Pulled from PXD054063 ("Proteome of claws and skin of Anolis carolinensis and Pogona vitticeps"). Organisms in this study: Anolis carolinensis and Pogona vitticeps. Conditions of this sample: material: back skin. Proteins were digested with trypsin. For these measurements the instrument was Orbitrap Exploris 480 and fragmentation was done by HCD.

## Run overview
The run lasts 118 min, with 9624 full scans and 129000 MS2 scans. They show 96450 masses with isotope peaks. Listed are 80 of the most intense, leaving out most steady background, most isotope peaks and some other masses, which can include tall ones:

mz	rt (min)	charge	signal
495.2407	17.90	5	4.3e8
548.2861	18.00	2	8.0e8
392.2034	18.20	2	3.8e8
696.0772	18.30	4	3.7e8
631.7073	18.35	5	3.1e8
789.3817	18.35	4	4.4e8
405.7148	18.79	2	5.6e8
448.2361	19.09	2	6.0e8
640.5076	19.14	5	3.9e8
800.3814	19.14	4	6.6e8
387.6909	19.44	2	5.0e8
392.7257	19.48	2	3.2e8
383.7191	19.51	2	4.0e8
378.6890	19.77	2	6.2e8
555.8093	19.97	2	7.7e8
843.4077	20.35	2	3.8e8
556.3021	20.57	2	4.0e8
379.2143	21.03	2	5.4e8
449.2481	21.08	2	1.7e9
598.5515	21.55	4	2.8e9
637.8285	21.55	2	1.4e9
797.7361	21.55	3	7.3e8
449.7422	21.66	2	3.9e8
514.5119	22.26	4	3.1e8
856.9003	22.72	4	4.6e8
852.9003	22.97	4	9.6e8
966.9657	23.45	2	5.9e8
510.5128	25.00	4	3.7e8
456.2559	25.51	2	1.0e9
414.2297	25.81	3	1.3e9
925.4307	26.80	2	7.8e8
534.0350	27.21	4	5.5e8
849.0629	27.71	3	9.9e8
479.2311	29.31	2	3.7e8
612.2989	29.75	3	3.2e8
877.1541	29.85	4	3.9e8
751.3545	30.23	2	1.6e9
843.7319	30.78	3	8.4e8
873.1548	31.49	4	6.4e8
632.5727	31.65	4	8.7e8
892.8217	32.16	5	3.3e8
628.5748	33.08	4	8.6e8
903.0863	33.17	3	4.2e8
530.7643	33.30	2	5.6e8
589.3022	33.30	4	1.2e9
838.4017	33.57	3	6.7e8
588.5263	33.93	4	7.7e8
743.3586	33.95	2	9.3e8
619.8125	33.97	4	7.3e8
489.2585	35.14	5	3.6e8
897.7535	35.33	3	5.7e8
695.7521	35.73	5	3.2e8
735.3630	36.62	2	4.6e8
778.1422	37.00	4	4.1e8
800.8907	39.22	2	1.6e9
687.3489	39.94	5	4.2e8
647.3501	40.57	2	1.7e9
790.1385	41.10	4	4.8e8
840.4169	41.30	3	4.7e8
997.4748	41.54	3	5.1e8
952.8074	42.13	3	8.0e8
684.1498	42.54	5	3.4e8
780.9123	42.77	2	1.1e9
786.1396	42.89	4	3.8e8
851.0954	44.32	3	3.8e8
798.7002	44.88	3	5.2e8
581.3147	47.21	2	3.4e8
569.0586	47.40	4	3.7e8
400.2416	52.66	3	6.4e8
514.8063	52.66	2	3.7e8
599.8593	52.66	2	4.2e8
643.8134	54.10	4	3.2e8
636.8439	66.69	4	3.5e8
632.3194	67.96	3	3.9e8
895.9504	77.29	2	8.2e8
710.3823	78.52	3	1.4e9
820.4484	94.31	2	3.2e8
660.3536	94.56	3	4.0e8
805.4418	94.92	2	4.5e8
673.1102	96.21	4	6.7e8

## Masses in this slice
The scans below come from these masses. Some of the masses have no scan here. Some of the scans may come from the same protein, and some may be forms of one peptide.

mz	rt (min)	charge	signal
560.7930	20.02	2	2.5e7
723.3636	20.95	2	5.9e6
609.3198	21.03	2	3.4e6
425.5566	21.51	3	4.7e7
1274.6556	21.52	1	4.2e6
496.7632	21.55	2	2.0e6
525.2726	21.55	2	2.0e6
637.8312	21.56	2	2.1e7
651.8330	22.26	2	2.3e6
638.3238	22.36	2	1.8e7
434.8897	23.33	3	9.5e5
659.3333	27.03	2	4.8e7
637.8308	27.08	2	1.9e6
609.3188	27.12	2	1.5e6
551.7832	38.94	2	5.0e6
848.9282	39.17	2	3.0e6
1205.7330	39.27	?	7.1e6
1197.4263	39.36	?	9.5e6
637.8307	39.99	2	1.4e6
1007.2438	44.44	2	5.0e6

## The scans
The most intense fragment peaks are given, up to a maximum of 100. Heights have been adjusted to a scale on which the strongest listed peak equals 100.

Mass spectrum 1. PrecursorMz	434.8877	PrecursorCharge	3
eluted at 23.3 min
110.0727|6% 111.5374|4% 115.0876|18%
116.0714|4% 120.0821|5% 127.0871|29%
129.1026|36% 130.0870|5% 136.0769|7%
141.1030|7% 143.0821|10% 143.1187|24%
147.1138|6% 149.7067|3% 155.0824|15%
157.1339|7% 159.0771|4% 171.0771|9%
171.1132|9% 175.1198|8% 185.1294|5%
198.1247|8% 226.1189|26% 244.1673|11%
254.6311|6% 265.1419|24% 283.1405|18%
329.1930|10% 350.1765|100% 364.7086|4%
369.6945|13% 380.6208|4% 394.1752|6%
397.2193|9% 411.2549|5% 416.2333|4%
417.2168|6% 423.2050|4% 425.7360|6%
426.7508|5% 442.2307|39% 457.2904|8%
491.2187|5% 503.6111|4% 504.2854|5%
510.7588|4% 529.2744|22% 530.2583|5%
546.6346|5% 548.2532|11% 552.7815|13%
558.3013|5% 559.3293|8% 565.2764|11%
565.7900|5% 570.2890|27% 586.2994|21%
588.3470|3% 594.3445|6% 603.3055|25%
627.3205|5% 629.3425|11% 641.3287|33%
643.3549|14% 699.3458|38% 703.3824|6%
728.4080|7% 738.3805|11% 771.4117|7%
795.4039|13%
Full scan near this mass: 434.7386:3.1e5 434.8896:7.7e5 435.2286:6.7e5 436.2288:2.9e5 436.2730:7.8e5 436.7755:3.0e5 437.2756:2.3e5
Candidate: GPAGPQGPS[+27.9949]GAPGPK 80%
Source protein: Collagen type I alpha 1 chain (COL1A1, G1KDW3, Anolis carolinensis), if the peptide is right
Assigned peaks: 127.0871: a2, 129.1026: y1-H2O, 130.0870: y1-NH3, 147.1138: y1, 155.0824: b2, 198.1247: a3, 226.1189: b3, 244.1673: y2, 283.1405: b4, 369.6945: y8++, 510.7588: y11++, 548.2532: b7-NH3, 565.2764: b7, 565.7900: y13-H2O++, 641.3287: y7, 738.3805: y8, 795.4039: y9

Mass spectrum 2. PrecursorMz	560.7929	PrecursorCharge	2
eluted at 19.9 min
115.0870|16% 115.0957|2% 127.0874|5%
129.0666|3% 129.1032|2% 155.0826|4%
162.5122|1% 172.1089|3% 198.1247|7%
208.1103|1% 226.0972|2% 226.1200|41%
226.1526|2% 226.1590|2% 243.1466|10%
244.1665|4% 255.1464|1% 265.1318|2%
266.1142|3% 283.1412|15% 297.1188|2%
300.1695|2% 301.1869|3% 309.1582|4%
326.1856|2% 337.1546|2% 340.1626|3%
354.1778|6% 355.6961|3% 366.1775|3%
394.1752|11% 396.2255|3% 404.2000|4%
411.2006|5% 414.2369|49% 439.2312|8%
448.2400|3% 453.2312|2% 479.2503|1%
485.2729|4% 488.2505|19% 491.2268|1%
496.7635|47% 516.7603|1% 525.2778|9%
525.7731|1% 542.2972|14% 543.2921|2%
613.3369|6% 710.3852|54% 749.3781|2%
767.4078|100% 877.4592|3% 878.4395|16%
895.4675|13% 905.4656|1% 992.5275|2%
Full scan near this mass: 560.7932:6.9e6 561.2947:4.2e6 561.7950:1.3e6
Candidate: AGPQGPSGAPGPK 99%
Source protein: Collagen type I alpha 1 chain (COL1A1, G1KDW3, Anolis carolinensis)
Assigned peaks: 127.0874: int(GP-CO), 129.0666: b2, 129.1032: y1-H2O, 155.0826: int(GP), 198.1247: a3, 208.1103: b3-H2O, 226.1200: b3, 244.1665: y2, 283.1412: int(GPQ), 301.1869: y3, 326.1856: a4, 337.1546: b4-NH3, 340.1626: int(GPQG), 354.1778: b4, 355.6961: y8++, 394.1752: b5-NH3, 411.2006: b5, 439.2312: y10-H2O++, 448.2400: y10++, 488.2505: y11-NH3++, 491.2268: b6-NH3, 496.7635: y11++, 516.7603: y12-NH3++, 525.2778: y12++, 613.3369: y7, 710.3852: y8, 767.4078: y9, 877.4592: y10-H2O, 878.4395: y10-NH3, 895.4675: y10, 992.5275: y11

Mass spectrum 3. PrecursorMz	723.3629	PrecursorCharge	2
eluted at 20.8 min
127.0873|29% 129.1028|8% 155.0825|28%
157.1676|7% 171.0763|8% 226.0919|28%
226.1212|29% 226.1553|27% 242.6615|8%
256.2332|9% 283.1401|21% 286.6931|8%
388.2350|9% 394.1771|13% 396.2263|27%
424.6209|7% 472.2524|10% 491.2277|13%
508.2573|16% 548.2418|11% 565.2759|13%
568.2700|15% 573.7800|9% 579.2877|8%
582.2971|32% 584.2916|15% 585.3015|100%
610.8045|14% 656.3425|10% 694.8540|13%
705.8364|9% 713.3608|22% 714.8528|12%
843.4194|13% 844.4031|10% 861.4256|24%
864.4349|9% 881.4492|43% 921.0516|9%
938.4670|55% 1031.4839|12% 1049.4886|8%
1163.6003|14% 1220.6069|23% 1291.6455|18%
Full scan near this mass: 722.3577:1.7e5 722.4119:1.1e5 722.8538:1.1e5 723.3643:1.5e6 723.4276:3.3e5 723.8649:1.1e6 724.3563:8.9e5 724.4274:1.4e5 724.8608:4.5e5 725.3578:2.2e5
Compared with scan 2, this peptide measures about 325.14 Da heavier. Moved by the same mass, divided by the ion's charge: that scan's y7 to 938.4670 (y11 here), y10 to 1220.6069 (y14 here), y10++ to 610.8045 (y14++ here).
Candidate: GPAGPQGPSGAPGPKGN 99%
Source protein: Collagen type I alpha 1 chain (COL1A1, G1KDW3, Anolis carolinensis)
Assigned peaks: 127.0873: a2, 155.0825: b2, 226.1212: b3, 226.1553: int(PK), 283.1401: b4, 472.2524: y5, 491.2277: b6-NH3, 508.2573: b6, 548.2418: b7-NH3, 565.2759: b7, 573.7800: y13-NH3++, 582.2971: y13++, 610.8045: y14++, 694.8540: y16++, 714.8528: p-NH3++, 864.4349: y10-NH3, 881.4492: y10, 938.4670: y11, 1031.4839: b13, 1049.4886: y12-NH3, 1163.6003: y13, 1220.6069: y14, 1291.6455: y15

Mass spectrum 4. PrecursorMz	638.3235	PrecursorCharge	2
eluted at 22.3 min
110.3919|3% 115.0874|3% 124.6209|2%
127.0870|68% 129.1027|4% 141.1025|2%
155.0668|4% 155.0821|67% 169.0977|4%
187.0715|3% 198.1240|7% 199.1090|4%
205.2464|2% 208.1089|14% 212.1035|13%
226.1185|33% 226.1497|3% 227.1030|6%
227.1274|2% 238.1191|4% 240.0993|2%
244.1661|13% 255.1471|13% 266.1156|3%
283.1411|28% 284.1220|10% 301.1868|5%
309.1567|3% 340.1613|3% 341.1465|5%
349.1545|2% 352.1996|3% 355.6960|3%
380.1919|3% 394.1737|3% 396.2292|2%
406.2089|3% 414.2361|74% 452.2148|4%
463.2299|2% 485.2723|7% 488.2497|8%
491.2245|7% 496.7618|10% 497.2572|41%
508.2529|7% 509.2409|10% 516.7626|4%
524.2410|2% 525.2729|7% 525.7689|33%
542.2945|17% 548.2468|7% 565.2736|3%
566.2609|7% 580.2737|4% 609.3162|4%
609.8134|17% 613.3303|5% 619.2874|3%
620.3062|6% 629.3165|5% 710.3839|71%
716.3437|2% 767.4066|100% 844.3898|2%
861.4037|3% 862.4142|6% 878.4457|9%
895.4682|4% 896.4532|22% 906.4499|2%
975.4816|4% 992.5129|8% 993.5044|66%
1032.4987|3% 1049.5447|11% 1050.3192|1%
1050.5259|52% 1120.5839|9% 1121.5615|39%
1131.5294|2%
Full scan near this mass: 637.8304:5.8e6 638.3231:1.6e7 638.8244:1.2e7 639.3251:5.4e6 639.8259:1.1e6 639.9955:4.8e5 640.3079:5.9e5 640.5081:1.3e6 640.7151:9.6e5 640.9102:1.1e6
Relative to scan 2, this peptide measures about 155.06 Da heavier. Shared peaks include scan 2's y2, y3, y7, y8, y8++ and y9. Moved by the same mass, divided by the ion's charge: scan 2's b4 to 509.2409 (b6 here), b5 to 566.2609 (b7 here), y10 to 1050.5259 (y12 here), y10++ to 525.7689 (y12++ here).
Candidate: GPAGPQ[+0.9840]GPSGAPGPK 99%
Source protein: Collagen type I alpha 1 chain (COL1A1, G1KDW3, Anolis carolinensis)
Assigned peaks: 127.0870: a2, 129.1027: y1-H2O, 141.1025: int(PA-CO), 155.0821: b2, 169.0977: int(PA), 187.0715: int(Q[+0.9840]G), 198.1240: a3, 199.1090: int(PQ[+0.9840]-CO), 208.1089: b3-H2O, 226.1185: b3, 227.1030: int(PQ[+0.9840]), 244.1661: y2, 255.1471: a4, 283.1411: b4, 301.1868: y3, 341.1465: int(GPQ[+0.9840]G), 352.1996: a5, 355.6960: y8++, 380.1919: b5, 452.2148: int(PAGPQ[+0.9840]), 488.2497: y11-H2O++, 491.2245: b6-H2O, 497.2572: y11++, 509.2409: b6, 516.7626: y12-H2O++, 525.7689: y12++, 548.2468: b7-H2O, 566.2609: b7, 609.8134: y14++, 613.3303: y7, 629.3165: p-H2O++, 710.3839: y8, 767.4066: y9, 878.4457: y10-H2O, 896.4532: y10, 975.4816: y11-H2O, 993.5044: y11, 1032.4987: y12-H2O, 1050.5259: y12, 1121.5615: y13

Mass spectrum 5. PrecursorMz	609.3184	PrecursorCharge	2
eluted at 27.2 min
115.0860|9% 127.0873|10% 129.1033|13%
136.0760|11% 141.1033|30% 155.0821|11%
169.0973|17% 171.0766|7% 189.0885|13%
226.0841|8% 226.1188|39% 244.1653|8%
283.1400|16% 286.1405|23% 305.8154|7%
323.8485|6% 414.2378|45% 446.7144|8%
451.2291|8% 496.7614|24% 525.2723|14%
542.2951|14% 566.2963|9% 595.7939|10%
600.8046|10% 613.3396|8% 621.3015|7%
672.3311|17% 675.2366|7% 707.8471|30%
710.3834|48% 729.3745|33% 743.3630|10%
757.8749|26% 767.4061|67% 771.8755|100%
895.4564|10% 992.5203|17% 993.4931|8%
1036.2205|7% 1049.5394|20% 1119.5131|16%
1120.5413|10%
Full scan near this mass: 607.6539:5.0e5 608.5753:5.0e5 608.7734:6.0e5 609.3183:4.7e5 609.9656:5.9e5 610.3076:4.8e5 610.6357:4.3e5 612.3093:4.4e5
Against scan 2, the neutral mass is about 97.05 Da heavier. The peaks in common include that scan's y2, y8, y9, y10, y11, y11++ and y12++. Shifted by that mass: that scan's b2 to 226.1188 (b3 here), b4 to 451.2291 (b5 here).
Candidate: PAGPQGPSGAPGPK 99%
Source protein: Collagen type I alpha 1 chain (COL1A1, G1KDW3, Anolis carolinensis)
Assigned peaks: 129.1033: y1-H2O, 141.1033: a2, 169.0973: b2, 226.1188: b3, 244.1653: y2, 283.1400: int(GPQ), 451.2291: b5, 496.7614: y11++, 525.2723: y12++, 600.8046: p-NH3++, 710.3834: y8, 767.4061: y9, 895.4564: y10, 992.5203: y11, 1049.5394: y12

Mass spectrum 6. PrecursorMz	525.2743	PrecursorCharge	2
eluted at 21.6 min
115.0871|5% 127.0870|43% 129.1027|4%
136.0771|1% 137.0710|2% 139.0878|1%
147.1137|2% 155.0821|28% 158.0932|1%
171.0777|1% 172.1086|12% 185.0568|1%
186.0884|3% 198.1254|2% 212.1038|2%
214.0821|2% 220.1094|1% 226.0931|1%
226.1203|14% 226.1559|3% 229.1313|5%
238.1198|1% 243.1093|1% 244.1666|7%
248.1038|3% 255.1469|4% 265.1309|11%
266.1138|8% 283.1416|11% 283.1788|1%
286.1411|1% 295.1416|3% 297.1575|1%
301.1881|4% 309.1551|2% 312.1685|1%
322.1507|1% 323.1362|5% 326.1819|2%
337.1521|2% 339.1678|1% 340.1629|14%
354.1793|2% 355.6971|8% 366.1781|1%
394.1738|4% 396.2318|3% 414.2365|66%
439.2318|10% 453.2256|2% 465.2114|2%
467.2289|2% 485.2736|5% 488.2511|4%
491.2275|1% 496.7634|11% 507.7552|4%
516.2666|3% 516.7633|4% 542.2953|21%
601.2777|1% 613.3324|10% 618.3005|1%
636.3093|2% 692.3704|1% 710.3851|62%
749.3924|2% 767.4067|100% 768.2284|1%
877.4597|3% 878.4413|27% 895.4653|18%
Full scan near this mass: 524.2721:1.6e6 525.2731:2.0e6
Against scan 2, this peptide measures about 71.04 Da lighter. Shared peaks include that scan's y2, y3, y7, y8, y8++, y9, y10 and y11++. Moved by the same mass: that scan's b3 to 155.0821 (b2 here), b4 to 283.1416 (b3 here), b5 to 340.1629 (b4 here).
Candidate: GPQGPSGAPGPK 99%
Source protein: Collagen type I alpha 1 chain (COL1A1, G1KDW3, Anolis carolinensis)
Assigned peaks: 127.0870: a2, 129.1027: y1-H2O, 137.0710: b2-H2O, 147.1137: y1, 155.0821: b2, 158.0932: int(QG-CO), 186.0884: int(QG), 198.1254: int(PQ-CO), 226.1203: int(PQ), 226.1559: y2-H2O, 244.1666: y2, 255.1469: a3, 265.1309: b3-H2O, 266.1138: b3-NH3, 283.1416: b3, 283.1788: y3-H2O, 301.1881: y3, 312.1685: a4, 322.1507: b4-H2O, 323.1362: b4-NH3, 340.1629: b4, 355.6971: y8++, 439.2318: y10-H2O++, 467.2289: int(PQGPS), 488.2511: y11-NH3++, 496.7634: y11++, 516.2666: p-H2O++, 516.7633: p-NH3++, 613.3324: y7, 692.3704: y8-H2O, 710.3851: y8, 749.3924: y9-H2O, 767.4067: y9, 877.4597: y10-H2O, 878.4413: y10-NH3, 895.4653: y10

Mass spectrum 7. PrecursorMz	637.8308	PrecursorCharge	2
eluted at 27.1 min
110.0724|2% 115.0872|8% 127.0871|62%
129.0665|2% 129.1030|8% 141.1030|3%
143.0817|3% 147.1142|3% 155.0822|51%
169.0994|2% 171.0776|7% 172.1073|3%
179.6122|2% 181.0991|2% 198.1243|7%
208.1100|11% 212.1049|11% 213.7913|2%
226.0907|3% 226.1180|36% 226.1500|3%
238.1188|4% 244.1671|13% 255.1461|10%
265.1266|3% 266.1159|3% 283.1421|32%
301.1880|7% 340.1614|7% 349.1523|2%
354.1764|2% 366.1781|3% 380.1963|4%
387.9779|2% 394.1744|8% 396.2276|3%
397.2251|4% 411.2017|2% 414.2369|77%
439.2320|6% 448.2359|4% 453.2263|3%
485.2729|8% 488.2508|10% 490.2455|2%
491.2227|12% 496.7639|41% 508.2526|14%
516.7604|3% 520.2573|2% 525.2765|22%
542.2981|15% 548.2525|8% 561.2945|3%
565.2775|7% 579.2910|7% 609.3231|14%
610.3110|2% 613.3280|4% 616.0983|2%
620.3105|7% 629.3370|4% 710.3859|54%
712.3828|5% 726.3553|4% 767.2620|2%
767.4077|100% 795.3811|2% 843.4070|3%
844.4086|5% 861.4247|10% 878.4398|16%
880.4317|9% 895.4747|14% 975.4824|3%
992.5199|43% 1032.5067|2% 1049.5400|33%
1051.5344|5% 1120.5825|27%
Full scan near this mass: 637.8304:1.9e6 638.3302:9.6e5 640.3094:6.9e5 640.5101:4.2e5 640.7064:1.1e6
Compared with scan 4, this peptide measures about 0.99 Da lighter. Recurring here: that scan's b3, b4, b5, y2, y3, y7, y8 and y9. Moved by the same mass, divided by the ion's charge: that scan's b6 to 508.2526, b7 to 565.2775, y10 to 895.4747, y11 to 992.5199, y11++ to 496.7639.
Candidate: GPAGPQGPSGAPGPK 99%
Source protein: Collagen type I alpha 1 chain (COL1A1, G1KDW3, Anolis carolinensis)
Assigned peaks: 127.0871: a2, 129.0665: int(AG), 129.1030: y1-H2O, 141.1030: int(PA-CO), 147.1142: y1, 155.0822: b2, 169.0994: int(PA), 198.1243: a3, 208.1100: b3-H2O, 226.1180: b3, 244.1671: y2, 255.1461: a4, 265.1266: b4-H2O, 283.1421: b4, 301.1880: y3, 340.1614: int(GPQG), 354.1764: int(AGPQ), 380.1963: b5, 439.2320: y10-H2O++, 448.2359: y10++, 488.2508: y11-NH3++, 490.2455: b6-H2O, 491.2227: b6-NH3, 496.7639: y11++, 508.2526: b6, 516.7604: y12-NH3++, 525.2765: y12++, 548.2525: b7-NH3, 565.2775: b7, 609.3231: y14++, 613.3280: y7, 710.3859: y8, 767.4077: y9, 878.4398: y10-NH3, 895.4747: y10, 975.4824: y11-NH3, 992.5199: y11, 1032.5067: y12-NH3, 1049.5400: y12, 1120.5825: y13

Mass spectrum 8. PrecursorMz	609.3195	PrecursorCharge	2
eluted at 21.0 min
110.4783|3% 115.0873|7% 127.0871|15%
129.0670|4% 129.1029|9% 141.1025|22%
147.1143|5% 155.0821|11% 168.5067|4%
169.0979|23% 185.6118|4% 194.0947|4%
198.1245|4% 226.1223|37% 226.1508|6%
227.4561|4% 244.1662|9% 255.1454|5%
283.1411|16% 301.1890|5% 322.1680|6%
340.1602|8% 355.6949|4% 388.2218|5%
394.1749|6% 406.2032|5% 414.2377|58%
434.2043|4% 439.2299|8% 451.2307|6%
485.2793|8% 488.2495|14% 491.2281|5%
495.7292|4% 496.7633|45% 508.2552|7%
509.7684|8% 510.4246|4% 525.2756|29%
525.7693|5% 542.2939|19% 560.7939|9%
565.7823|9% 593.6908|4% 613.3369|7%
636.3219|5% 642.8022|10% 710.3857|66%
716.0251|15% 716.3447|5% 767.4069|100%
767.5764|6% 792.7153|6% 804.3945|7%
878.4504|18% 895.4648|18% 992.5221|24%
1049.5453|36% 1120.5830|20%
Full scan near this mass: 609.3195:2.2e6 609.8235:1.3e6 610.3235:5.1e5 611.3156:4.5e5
Same precursor as scan 5, but 6 min earlier. The peaks in common include that scan's y2, y8, y9, y10, y11, y11++, y12 and y12++.
Candidate: PAGPQGPSGAPGPK 99%
Source protein: Collagen type I alpha 1 chain (COL1A1, G1KDW3, Anolis carolinensis)
Assigned peaks: 127.0871: int(GP-CO), 129.0670: int(AG), 129.1029: y1-H2O, 141.1025: a2, 147.1143: y1, 155.0821: int(GP), 169.0979: b2, 198.1245: a3, 226.1223: b3, 244.1662: y2, 283.1411: int(GPQ), 301.1890: y3, 355.6949: y8++, 434.2043: b5-NH3, 439.2299: y10-H2O++, 451.2307: b5, 488.2495: y11-NH3++, 491.2281: b6-NH3, 496.7633: y11++, 508.2552: b6, 525.2756: y12++, 560.7939: y13++, 613.3369: y7, 710.3857: y8, 767.4069: y9, 878.4504: y10-NH3, 895.4648: y10, 992.5221: y11, 1049.5453: y12, 1120.5830: y13

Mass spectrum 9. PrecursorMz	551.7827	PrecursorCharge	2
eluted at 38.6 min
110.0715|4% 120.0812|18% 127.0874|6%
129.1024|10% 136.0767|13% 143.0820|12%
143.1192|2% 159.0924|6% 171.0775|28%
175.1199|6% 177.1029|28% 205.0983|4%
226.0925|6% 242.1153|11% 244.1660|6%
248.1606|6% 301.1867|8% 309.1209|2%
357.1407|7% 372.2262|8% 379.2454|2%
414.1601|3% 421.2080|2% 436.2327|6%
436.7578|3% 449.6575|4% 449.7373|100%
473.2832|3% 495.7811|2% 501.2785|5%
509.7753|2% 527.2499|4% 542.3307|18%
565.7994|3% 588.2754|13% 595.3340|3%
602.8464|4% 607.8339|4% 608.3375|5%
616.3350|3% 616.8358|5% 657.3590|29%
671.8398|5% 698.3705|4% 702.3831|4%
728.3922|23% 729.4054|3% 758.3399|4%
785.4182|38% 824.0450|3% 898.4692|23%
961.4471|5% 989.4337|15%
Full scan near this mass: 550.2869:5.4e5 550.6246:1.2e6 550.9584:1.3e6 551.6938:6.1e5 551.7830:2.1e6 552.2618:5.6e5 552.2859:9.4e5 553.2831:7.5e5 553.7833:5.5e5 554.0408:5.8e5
Candidate: GFPGSDGIAGPK 99%
Source protein: Collagen type I alpha 1 chain (COL1A1, G1KDW3, Anolis carolinensis)
Assigned peaks: 120.0812: imm F, 129.1024: y1-H2O, 177.1029: a2, 205.0983: b2, 242.1153: int(PGS), 244.1660: y2, 301.1867: y3, 357.1407: int(PGSD), 372.2262: y4, 449.7373: y10++, 527.2499: int(PGSDGI), 542.3307: y6, 657.3590: y7, 898.4692: y10

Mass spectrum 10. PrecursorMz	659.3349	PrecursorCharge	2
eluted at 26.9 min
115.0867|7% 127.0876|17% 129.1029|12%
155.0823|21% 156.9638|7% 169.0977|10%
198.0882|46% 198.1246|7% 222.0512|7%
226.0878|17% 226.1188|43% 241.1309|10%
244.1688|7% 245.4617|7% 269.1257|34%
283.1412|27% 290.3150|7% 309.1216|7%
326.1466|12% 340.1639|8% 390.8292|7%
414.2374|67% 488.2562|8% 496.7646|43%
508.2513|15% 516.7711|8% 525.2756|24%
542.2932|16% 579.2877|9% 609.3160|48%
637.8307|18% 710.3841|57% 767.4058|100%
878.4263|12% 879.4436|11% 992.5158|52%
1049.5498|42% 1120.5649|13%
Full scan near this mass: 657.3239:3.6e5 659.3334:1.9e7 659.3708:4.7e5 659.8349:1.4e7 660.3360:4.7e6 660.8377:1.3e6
Against scan 7, this peptide measures about 43.01 Da heavier. Recurring here: scan 7's y8, y9, y11, y11++, y12, y12++, y13 and y14++. Shifted by that mass: that scan's b2 to 198.0882, b3 to 269.1257, b4 to 326.1466.
Candidate: [+43.0058]-GPAGPQGPSGAPGPK 70%
Source protein: Collagen type I alpha 1 chain (COL1A1, G1KDW3, Anolis carolinensis), if the peptide is right
Assigned peaks: 127.0876: int(GP-CO), 129.1029: y1-H2O, 155.0823: int(GP), 169.0977: int(PA), 198.0882: b2, 198.1246: int(PQ-CO), 226.1188: int(PQ), 241.1309: a3, 244.1688: y2, 269.1257: b3, 283.1412: int(GPQ), 326.1466: b4, 340.1639: int(GPQG), 488.2562: y11-NH3++, 496.7646: y11++, 508.2513: int(PAGPQG), 525.2756: y12++, 609.3160: y14++, 710.3841: y8, 767.4058: y9, 878.4263: y10-NH3, 992.5158: y11, 1049.5498: y12, 1120.5649: y13

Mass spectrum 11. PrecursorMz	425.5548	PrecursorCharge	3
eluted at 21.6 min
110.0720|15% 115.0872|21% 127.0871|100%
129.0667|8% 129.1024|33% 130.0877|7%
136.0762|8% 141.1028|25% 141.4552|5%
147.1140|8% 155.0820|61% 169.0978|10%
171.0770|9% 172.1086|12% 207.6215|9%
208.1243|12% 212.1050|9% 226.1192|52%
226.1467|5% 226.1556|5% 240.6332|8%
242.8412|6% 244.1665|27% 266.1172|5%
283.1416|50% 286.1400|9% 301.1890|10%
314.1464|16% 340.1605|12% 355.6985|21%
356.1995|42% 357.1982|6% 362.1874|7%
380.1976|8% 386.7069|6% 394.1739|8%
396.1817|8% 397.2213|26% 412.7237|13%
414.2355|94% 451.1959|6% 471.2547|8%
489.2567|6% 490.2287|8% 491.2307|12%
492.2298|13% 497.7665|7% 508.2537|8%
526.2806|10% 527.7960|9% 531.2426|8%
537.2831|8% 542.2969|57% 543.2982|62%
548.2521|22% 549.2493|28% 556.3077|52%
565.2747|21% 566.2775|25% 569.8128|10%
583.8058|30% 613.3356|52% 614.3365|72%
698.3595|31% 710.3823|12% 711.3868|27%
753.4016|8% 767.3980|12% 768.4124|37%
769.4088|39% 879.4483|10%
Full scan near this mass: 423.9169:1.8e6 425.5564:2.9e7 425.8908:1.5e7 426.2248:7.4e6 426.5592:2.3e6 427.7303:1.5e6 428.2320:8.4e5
The same neutral mass as scan 7, in a different charge state, but 5 min earlier. Shared peaks include that scan's b6, b7, y1, y2, y3, y7, y8 and y9.
Candidate: GPAGPQGPSGAPGPK 99%
Source protein: Collagen type I alpha 1 chain (COL1A1, G1KDW3, Anolis carolinensis)
Assigned peaks: 127.0871: a2, 129.1024: y1-H2O, 130.0877: y1-NH3, 147.1140: y1, 155.0820: b2, 226.1192: b3, 226.1556: y2-H2O, 244.1665: y2, 283.1416: b4, 301.1890: y3, 340.1605: int(GPQG), 355.6985: y8++, 362.1874: b5-H2O, 380.1976: b5, 491.2307: b6-NH3, 508.2537: b6, 537.2831: a7, 548.2521: b7-NH3, 565.2747: b7, 613.3356: y7, 710.3823: y8, 767.3980: y9

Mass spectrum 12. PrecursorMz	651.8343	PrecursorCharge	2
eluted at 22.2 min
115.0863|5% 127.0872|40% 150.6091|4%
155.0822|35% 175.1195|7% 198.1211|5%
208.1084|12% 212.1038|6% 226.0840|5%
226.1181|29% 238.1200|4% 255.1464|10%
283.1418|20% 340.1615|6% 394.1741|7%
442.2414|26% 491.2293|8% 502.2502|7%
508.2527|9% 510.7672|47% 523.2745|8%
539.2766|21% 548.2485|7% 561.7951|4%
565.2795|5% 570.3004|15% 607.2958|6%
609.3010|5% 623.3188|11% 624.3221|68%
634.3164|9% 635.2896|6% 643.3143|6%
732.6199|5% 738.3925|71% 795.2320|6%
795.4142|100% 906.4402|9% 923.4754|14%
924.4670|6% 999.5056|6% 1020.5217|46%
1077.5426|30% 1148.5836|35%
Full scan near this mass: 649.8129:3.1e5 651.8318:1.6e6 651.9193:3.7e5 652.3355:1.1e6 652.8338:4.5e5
Compared with scan 7, the neutral mass is about 28.01 Da heavier. The peaks in common include scan 7's b2, b3, b4, b6 and b7. Shifted by that mass, divided by the ion's charge: scan 7's y8 to 738.3925, y9 to 795.4142, y10 to 923.4754, y11 to 1020.5217, y11++ to 510.7672.
Candidate: GPAGPQGPS[+27.9949]GAPGPK 80%
Source protein: Collagen type I alpha 1 chain (COL1A1, G1KDW3, Anolis carolinensis), if the peptide is right
Assigned peaks: 127.0872: a2, 155.0822: b2, 198.1211: a3, 208.1084: b3-H2O, 226.1181: b3, 255.1464: a4, 283.1418: b4, 491.2293: b6-NH3, 502.2502: y11-NH3++, 508.2527: b6, 510.7672: y11++, 539.2766: y12++, 548.2485: b7-NH3, 565.2795: b7, 623.3188: y14++, 643.3143: p-NH3++, 738.3925: y8, 795.4142: y9, 906.4402: y10-NH3, 923.4754: y10, 1020.5217: y11, 1077.5426: y12, 1148.5836: y13

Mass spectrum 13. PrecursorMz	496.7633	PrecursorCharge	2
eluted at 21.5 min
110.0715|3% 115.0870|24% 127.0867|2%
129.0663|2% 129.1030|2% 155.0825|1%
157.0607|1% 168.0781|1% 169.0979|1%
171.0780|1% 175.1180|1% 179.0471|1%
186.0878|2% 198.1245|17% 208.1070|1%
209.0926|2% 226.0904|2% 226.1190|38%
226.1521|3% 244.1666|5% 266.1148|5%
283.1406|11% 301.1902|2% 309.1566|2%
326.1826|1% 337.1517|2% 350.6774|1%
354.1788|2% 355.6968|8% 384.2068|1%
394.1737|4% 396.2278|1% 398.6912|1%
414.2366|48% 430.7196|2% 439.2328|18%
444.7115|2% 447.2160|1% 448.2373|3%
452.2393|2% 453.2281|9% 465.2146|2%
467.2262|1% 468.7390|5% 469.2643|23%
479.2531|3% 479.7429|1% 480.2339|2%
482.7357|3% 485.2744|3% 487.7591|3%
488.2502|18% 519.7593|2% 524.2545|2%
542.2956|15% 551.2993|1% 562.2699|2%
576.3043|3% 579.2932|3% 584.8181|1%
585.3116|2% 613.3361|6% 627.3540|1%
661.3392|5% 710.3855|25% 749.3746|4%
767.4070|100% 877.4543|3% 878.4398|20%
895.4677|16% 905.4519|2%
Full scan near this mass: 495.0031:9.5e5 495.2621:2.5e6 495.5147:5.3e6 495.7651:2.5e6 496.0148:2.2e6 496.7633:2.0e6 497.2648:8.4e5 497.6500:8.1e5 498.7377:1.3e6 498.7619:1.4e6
Relative to scan 6, the neutral mass is about 57.02 Da lighter. The two peak together, so the shorter may have broken off the longer in the ion source. The peaks in common include scan 6's y2, y3, y7, y8, y8++, y9 and y10. Shifted by that mass: scan 6's b3 to 226.1190 (b2 here), b4 to 283.1406 (b3 here).
Candidate: PQGPSGAPGPK 99%
Source protein: Collagen type I alpha 1 chain (COL1A1, G1KDW3, Anolis carolinensis)
Assigned peaks: 127.0867: int(GP-CO), 129.0663: int(GA), 129.1030: y1-H2O, 155.0825: int(GP), 169.0979: int(AP), 186.0878: int(QG), 198.1245: a2, 208.1070: b2-H2O, 209.0926: b2-NH3, 226.1190: b2, 244.1666: y2, 266.1148: b3-NH3, 283.1406: b3, 301.1902: y3, 355.6968: y8++, 384.2068: y9++, 439.2328: y10-H2O++, 448.2373: y10++, 467.2262: b5, 487.7591: p-H2O++, 488.2502: p-NH3++, 613.3361: y7, 710.3855: y8, 767.4070: y9, 877.4543: y10-H2O, 878.4398: y10-NH3, 895.4677: y10

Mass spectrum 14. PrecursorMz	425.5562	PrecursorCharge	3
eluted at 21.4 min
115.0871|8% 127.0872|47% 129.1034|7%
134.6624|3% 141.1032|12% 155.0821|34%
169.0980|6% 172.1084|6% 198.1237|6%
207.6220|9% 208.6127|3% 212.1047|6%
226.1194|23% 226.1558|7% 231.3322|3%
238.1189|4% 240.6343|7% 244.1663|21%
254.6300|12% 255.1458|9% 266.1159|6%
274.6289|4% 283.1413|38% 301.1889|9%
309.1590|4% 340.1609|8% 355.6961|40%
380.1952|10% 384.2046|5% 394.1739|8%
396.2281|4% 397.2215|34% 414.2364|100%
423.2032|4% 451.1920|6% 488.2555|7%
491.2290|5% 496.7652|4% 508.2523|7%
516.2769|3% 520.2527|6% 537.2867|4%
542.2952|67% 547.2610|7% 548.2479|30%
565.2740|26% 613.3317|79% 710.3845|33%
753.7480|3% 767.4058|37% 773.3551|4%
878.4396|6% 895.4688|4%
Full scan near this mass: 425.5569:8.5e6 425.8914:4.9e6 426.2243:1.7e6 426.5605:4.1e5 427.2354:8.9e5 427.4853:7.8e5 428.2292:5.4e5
Same neutral mass as scan 7, at another charge, but 6 min earlier. The peaks in common include that scan's b7, y2, y3, y7, y8, y9, y10 and y11++.
Candidate: GPAGPQGPSGAPGPK 98%
Source protein: Collagen type I alpha 1 chain (COL1A1, G1KDW3, Anolis carolinensis)
Assigned peaks: 127.0872: a2, 129.1034: y1-H2O, 141.1032: int(PA-CO), 155.0821: b2, 169.0980: int(PA), 198.1237: a3, 226.1194: b3, 226.1558: y2-H2O, 244.1663: y2, 255.1458: a4, 283.1413: b4, 301.1889: y3, 340.1609: int(GPQG), 355.6961: y8++, 380.1952: b5, 384.2046: y9++, 491.2290: b6-NH3, 496.7652: y11++, 508.2523: b6, 547.2610: b7-H2O, 548.2479: b7-NH3, 565.2740: b7, 613.3317: y7, 710.3845: y8, 767.4058: y9, 878.4396: y10-NH3, 895.4688: y10

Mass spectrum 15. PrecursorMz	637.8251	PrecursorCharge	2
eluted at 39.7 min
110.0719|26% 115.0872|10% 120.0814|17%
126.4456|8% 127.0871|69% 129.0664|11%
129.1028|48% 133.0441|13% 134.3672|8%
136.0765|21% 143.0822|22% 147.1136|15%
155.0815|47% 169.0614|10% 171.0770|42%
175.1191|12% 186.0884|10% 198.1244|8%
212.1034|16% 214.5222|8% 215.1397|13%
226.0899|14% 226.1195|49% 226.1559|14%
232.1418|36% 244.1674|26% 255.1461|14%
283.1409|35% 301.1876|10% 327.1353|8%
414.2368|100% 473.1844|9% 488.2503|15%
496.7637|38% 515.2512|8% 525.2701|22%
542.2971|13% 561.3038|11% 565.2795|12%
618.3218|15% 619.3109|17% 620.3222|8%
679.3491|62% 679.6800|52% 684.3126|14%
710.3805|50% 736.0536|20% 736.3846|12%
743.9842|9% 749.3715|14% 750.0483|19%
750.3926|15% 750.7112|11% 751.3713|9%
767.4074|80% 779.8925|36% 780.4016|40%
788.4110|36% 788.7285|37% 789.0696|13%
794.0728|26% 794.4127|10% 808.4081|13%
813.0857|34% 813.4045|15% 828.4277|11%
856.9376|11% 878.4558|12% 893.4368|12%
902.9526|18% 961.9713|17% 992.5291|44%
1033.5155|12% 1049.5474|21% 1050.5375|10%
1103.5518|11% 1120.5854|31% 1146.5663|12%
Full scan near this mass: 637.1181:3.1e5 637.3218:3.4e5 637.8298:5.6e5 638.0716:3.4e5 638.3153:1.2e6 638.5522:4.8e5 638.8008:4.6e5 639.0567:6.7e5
Same neutral mass as scan 11, in a different charge state, but 18 min later. Shared peaks include scan 11's b3, b4, b7, y1, y2, y3, y8 and y9.
Candidate: GPAGPQGPSGAPGPK 90%
Source protein: Collagen type I alpha 1 chain (COL1A1, G1KDW3, Anolis carolinensis)
Assigned peaks: 127.0871: a2, 129.1028: y1-H2O, 147.1136: y1, 155.0815: b2, 198.1244: a3, 226.1195: b3, 226.1559: y2-H2O, 244.1674: y2, 255.1461: a4, 283.1409: b4, 301.1876: y3, 488.2503: y11-NH3++, 496.7637: y11++, 525.2701: y12++, 565.2795: b7, 710.3805: y8, 749.3715: b9, 750.3926: y9-NH3, 767.4074: y9, 992.5291: y11, 1049.5474: y12, 1103.5518: y13-NH3, 1120.5854: y13

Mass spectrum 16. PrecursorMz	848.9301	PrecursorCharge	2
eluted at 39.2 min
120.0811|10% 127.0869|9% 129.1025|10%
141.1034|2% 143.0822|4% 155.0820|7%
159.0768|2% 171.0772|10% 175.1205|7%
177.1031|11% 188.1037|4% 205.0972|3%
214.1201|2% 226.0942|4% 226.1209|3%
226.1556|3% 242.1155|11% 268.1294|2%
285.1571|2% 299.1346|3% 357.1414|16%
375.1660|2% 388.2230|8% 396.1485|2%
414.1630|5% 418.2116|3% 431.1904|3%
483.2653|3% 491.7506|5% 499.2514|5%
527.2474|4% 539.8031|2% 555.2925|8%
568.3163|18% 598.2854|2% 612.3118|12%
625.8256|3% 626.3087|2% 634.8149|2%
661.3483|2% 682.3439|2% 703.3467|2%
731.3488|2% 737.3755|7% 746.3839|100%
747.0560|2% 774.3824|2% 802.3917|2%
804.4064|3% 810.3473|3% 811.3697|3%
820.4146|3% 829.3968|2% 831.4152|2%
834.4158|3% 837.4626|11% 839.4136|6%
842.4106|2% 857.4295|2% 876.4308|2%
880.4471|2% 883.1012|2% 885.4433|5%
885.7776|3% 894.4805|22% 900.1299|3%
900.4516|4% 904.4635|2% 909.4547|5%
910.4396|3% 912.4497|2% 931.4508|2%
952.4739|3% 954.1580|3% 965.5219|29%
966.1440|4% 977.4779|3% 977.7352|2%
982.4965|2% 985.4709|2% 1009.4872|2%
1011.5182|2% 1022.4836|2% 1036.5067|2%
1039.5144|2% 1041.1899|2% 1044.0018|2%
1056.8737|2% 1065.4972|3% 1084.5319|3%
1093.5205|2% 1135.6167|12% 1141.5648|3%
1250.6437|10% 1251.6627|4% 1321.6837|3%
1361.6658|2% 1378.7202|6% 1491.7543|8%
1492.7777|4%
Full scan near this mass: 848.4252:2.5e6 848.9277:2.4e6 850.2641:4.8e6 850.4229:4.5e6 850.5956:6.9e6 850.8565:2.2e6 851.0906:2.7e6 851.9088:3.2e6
Candidate: GFPGSDGIAGPKGPPGER as its M+1 isotope 99%
Source protein: Collagen type I alpha 1 chain (COL1A1, G1KDW3, Anolis carolinensis)
Assigned peaks: 120.0811: imm F, 127.0869: int(PG-CO), 155.0820: int(PG), 175.1205: y1, 177.1031: a2, 205.0972: b2, 226.1209: int(AGP), 226.1556: int(PK), 242.1155: int(PGS), 357.1414: int(PGSD), 414.1630: int(PGSDG), 483.2653: y10++, 527.2474: int(PGSDGI), 539.8031: y11++, 555.2925: y5, 568.3163: y12++, 612.3118: y6, 625.8256: y13++, 703.3467: a8, 731.3488: b8, 737.3755: y16-H2O++, 746.3839: y16++, 837.4626: y8, 839.4136: p-H2O++, 894.4805: y9, 965.5219: y10, 1084.5319: b12, 1135.6167: y12, 1141.5648: b13, 1250.6437: y13, 1491.7543: y16

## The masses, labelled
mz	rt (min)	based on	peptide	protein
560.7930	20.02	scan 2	AGPQGPSGAPGPK	COL1A1
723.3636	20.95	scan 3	GPAGPQGPSGAPGPKGN	COL1A1
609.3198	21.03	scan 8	PAGPQGPSGAPGPK	COL1A1
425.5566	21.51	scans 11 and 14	GPAGPQGPSGAPGPK	COL1A1
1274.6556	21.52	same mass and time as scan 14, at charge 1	GPAGPQGPSGAPGPK	COL1A1
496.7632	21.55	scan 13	PQGPSGAPGPK	COL1A1
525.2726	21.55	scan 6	GPQGPSGAPGPK	COL1A1
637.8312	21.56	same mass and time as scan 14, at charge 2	GPAGPQGPSGAPGPK	COL1A1
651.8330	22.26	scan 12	GPAGPQGPS[+27.9949]GAPGPK (uncertain)	COL1A1, if the peptide is right
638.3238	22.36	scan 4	GPAGPQ[+0.9840]GPSGAPGPK	COL1A1
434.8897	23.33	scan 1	GPAGPQGPS[+27.9949]GAPGPK (uncertain)	COL1A1, if the peptide is right
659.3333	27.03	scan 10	[+43.0058]-GPAGPQGPSGAPGPK (uncertain)	COL1A1, if the peptide is right
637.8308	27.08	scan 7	GPAGPQGPSGAPGPK	COL1A1
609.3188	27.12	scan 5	PAGPQGPSGAPGPK	COL1A1
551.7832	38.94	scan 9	GFPGSDGIAGPK	COL1A1
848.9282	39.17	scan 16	GFPGSDGIAGPKGPPGER as its M+1 isotope	COL1A1
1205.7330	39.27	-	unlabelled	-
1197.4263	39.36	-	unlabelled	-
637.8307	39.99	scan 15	GPAGPQGPSGAPGPK	COL1A1
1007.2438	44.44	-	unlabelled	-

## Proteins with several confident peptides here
- Scans 2, 3, 4, 5, 6, 7, 8, 9, 11, 13, 14, 15 and 16: 8 peptides of Collagen type I alpha 1 chain (COL1A1, G1KDW3, Anolis carolinensis). These scans cover residues 402-418 and 480-497 of its 1450 residues. Scans 1, 10 and 12 may belong here too.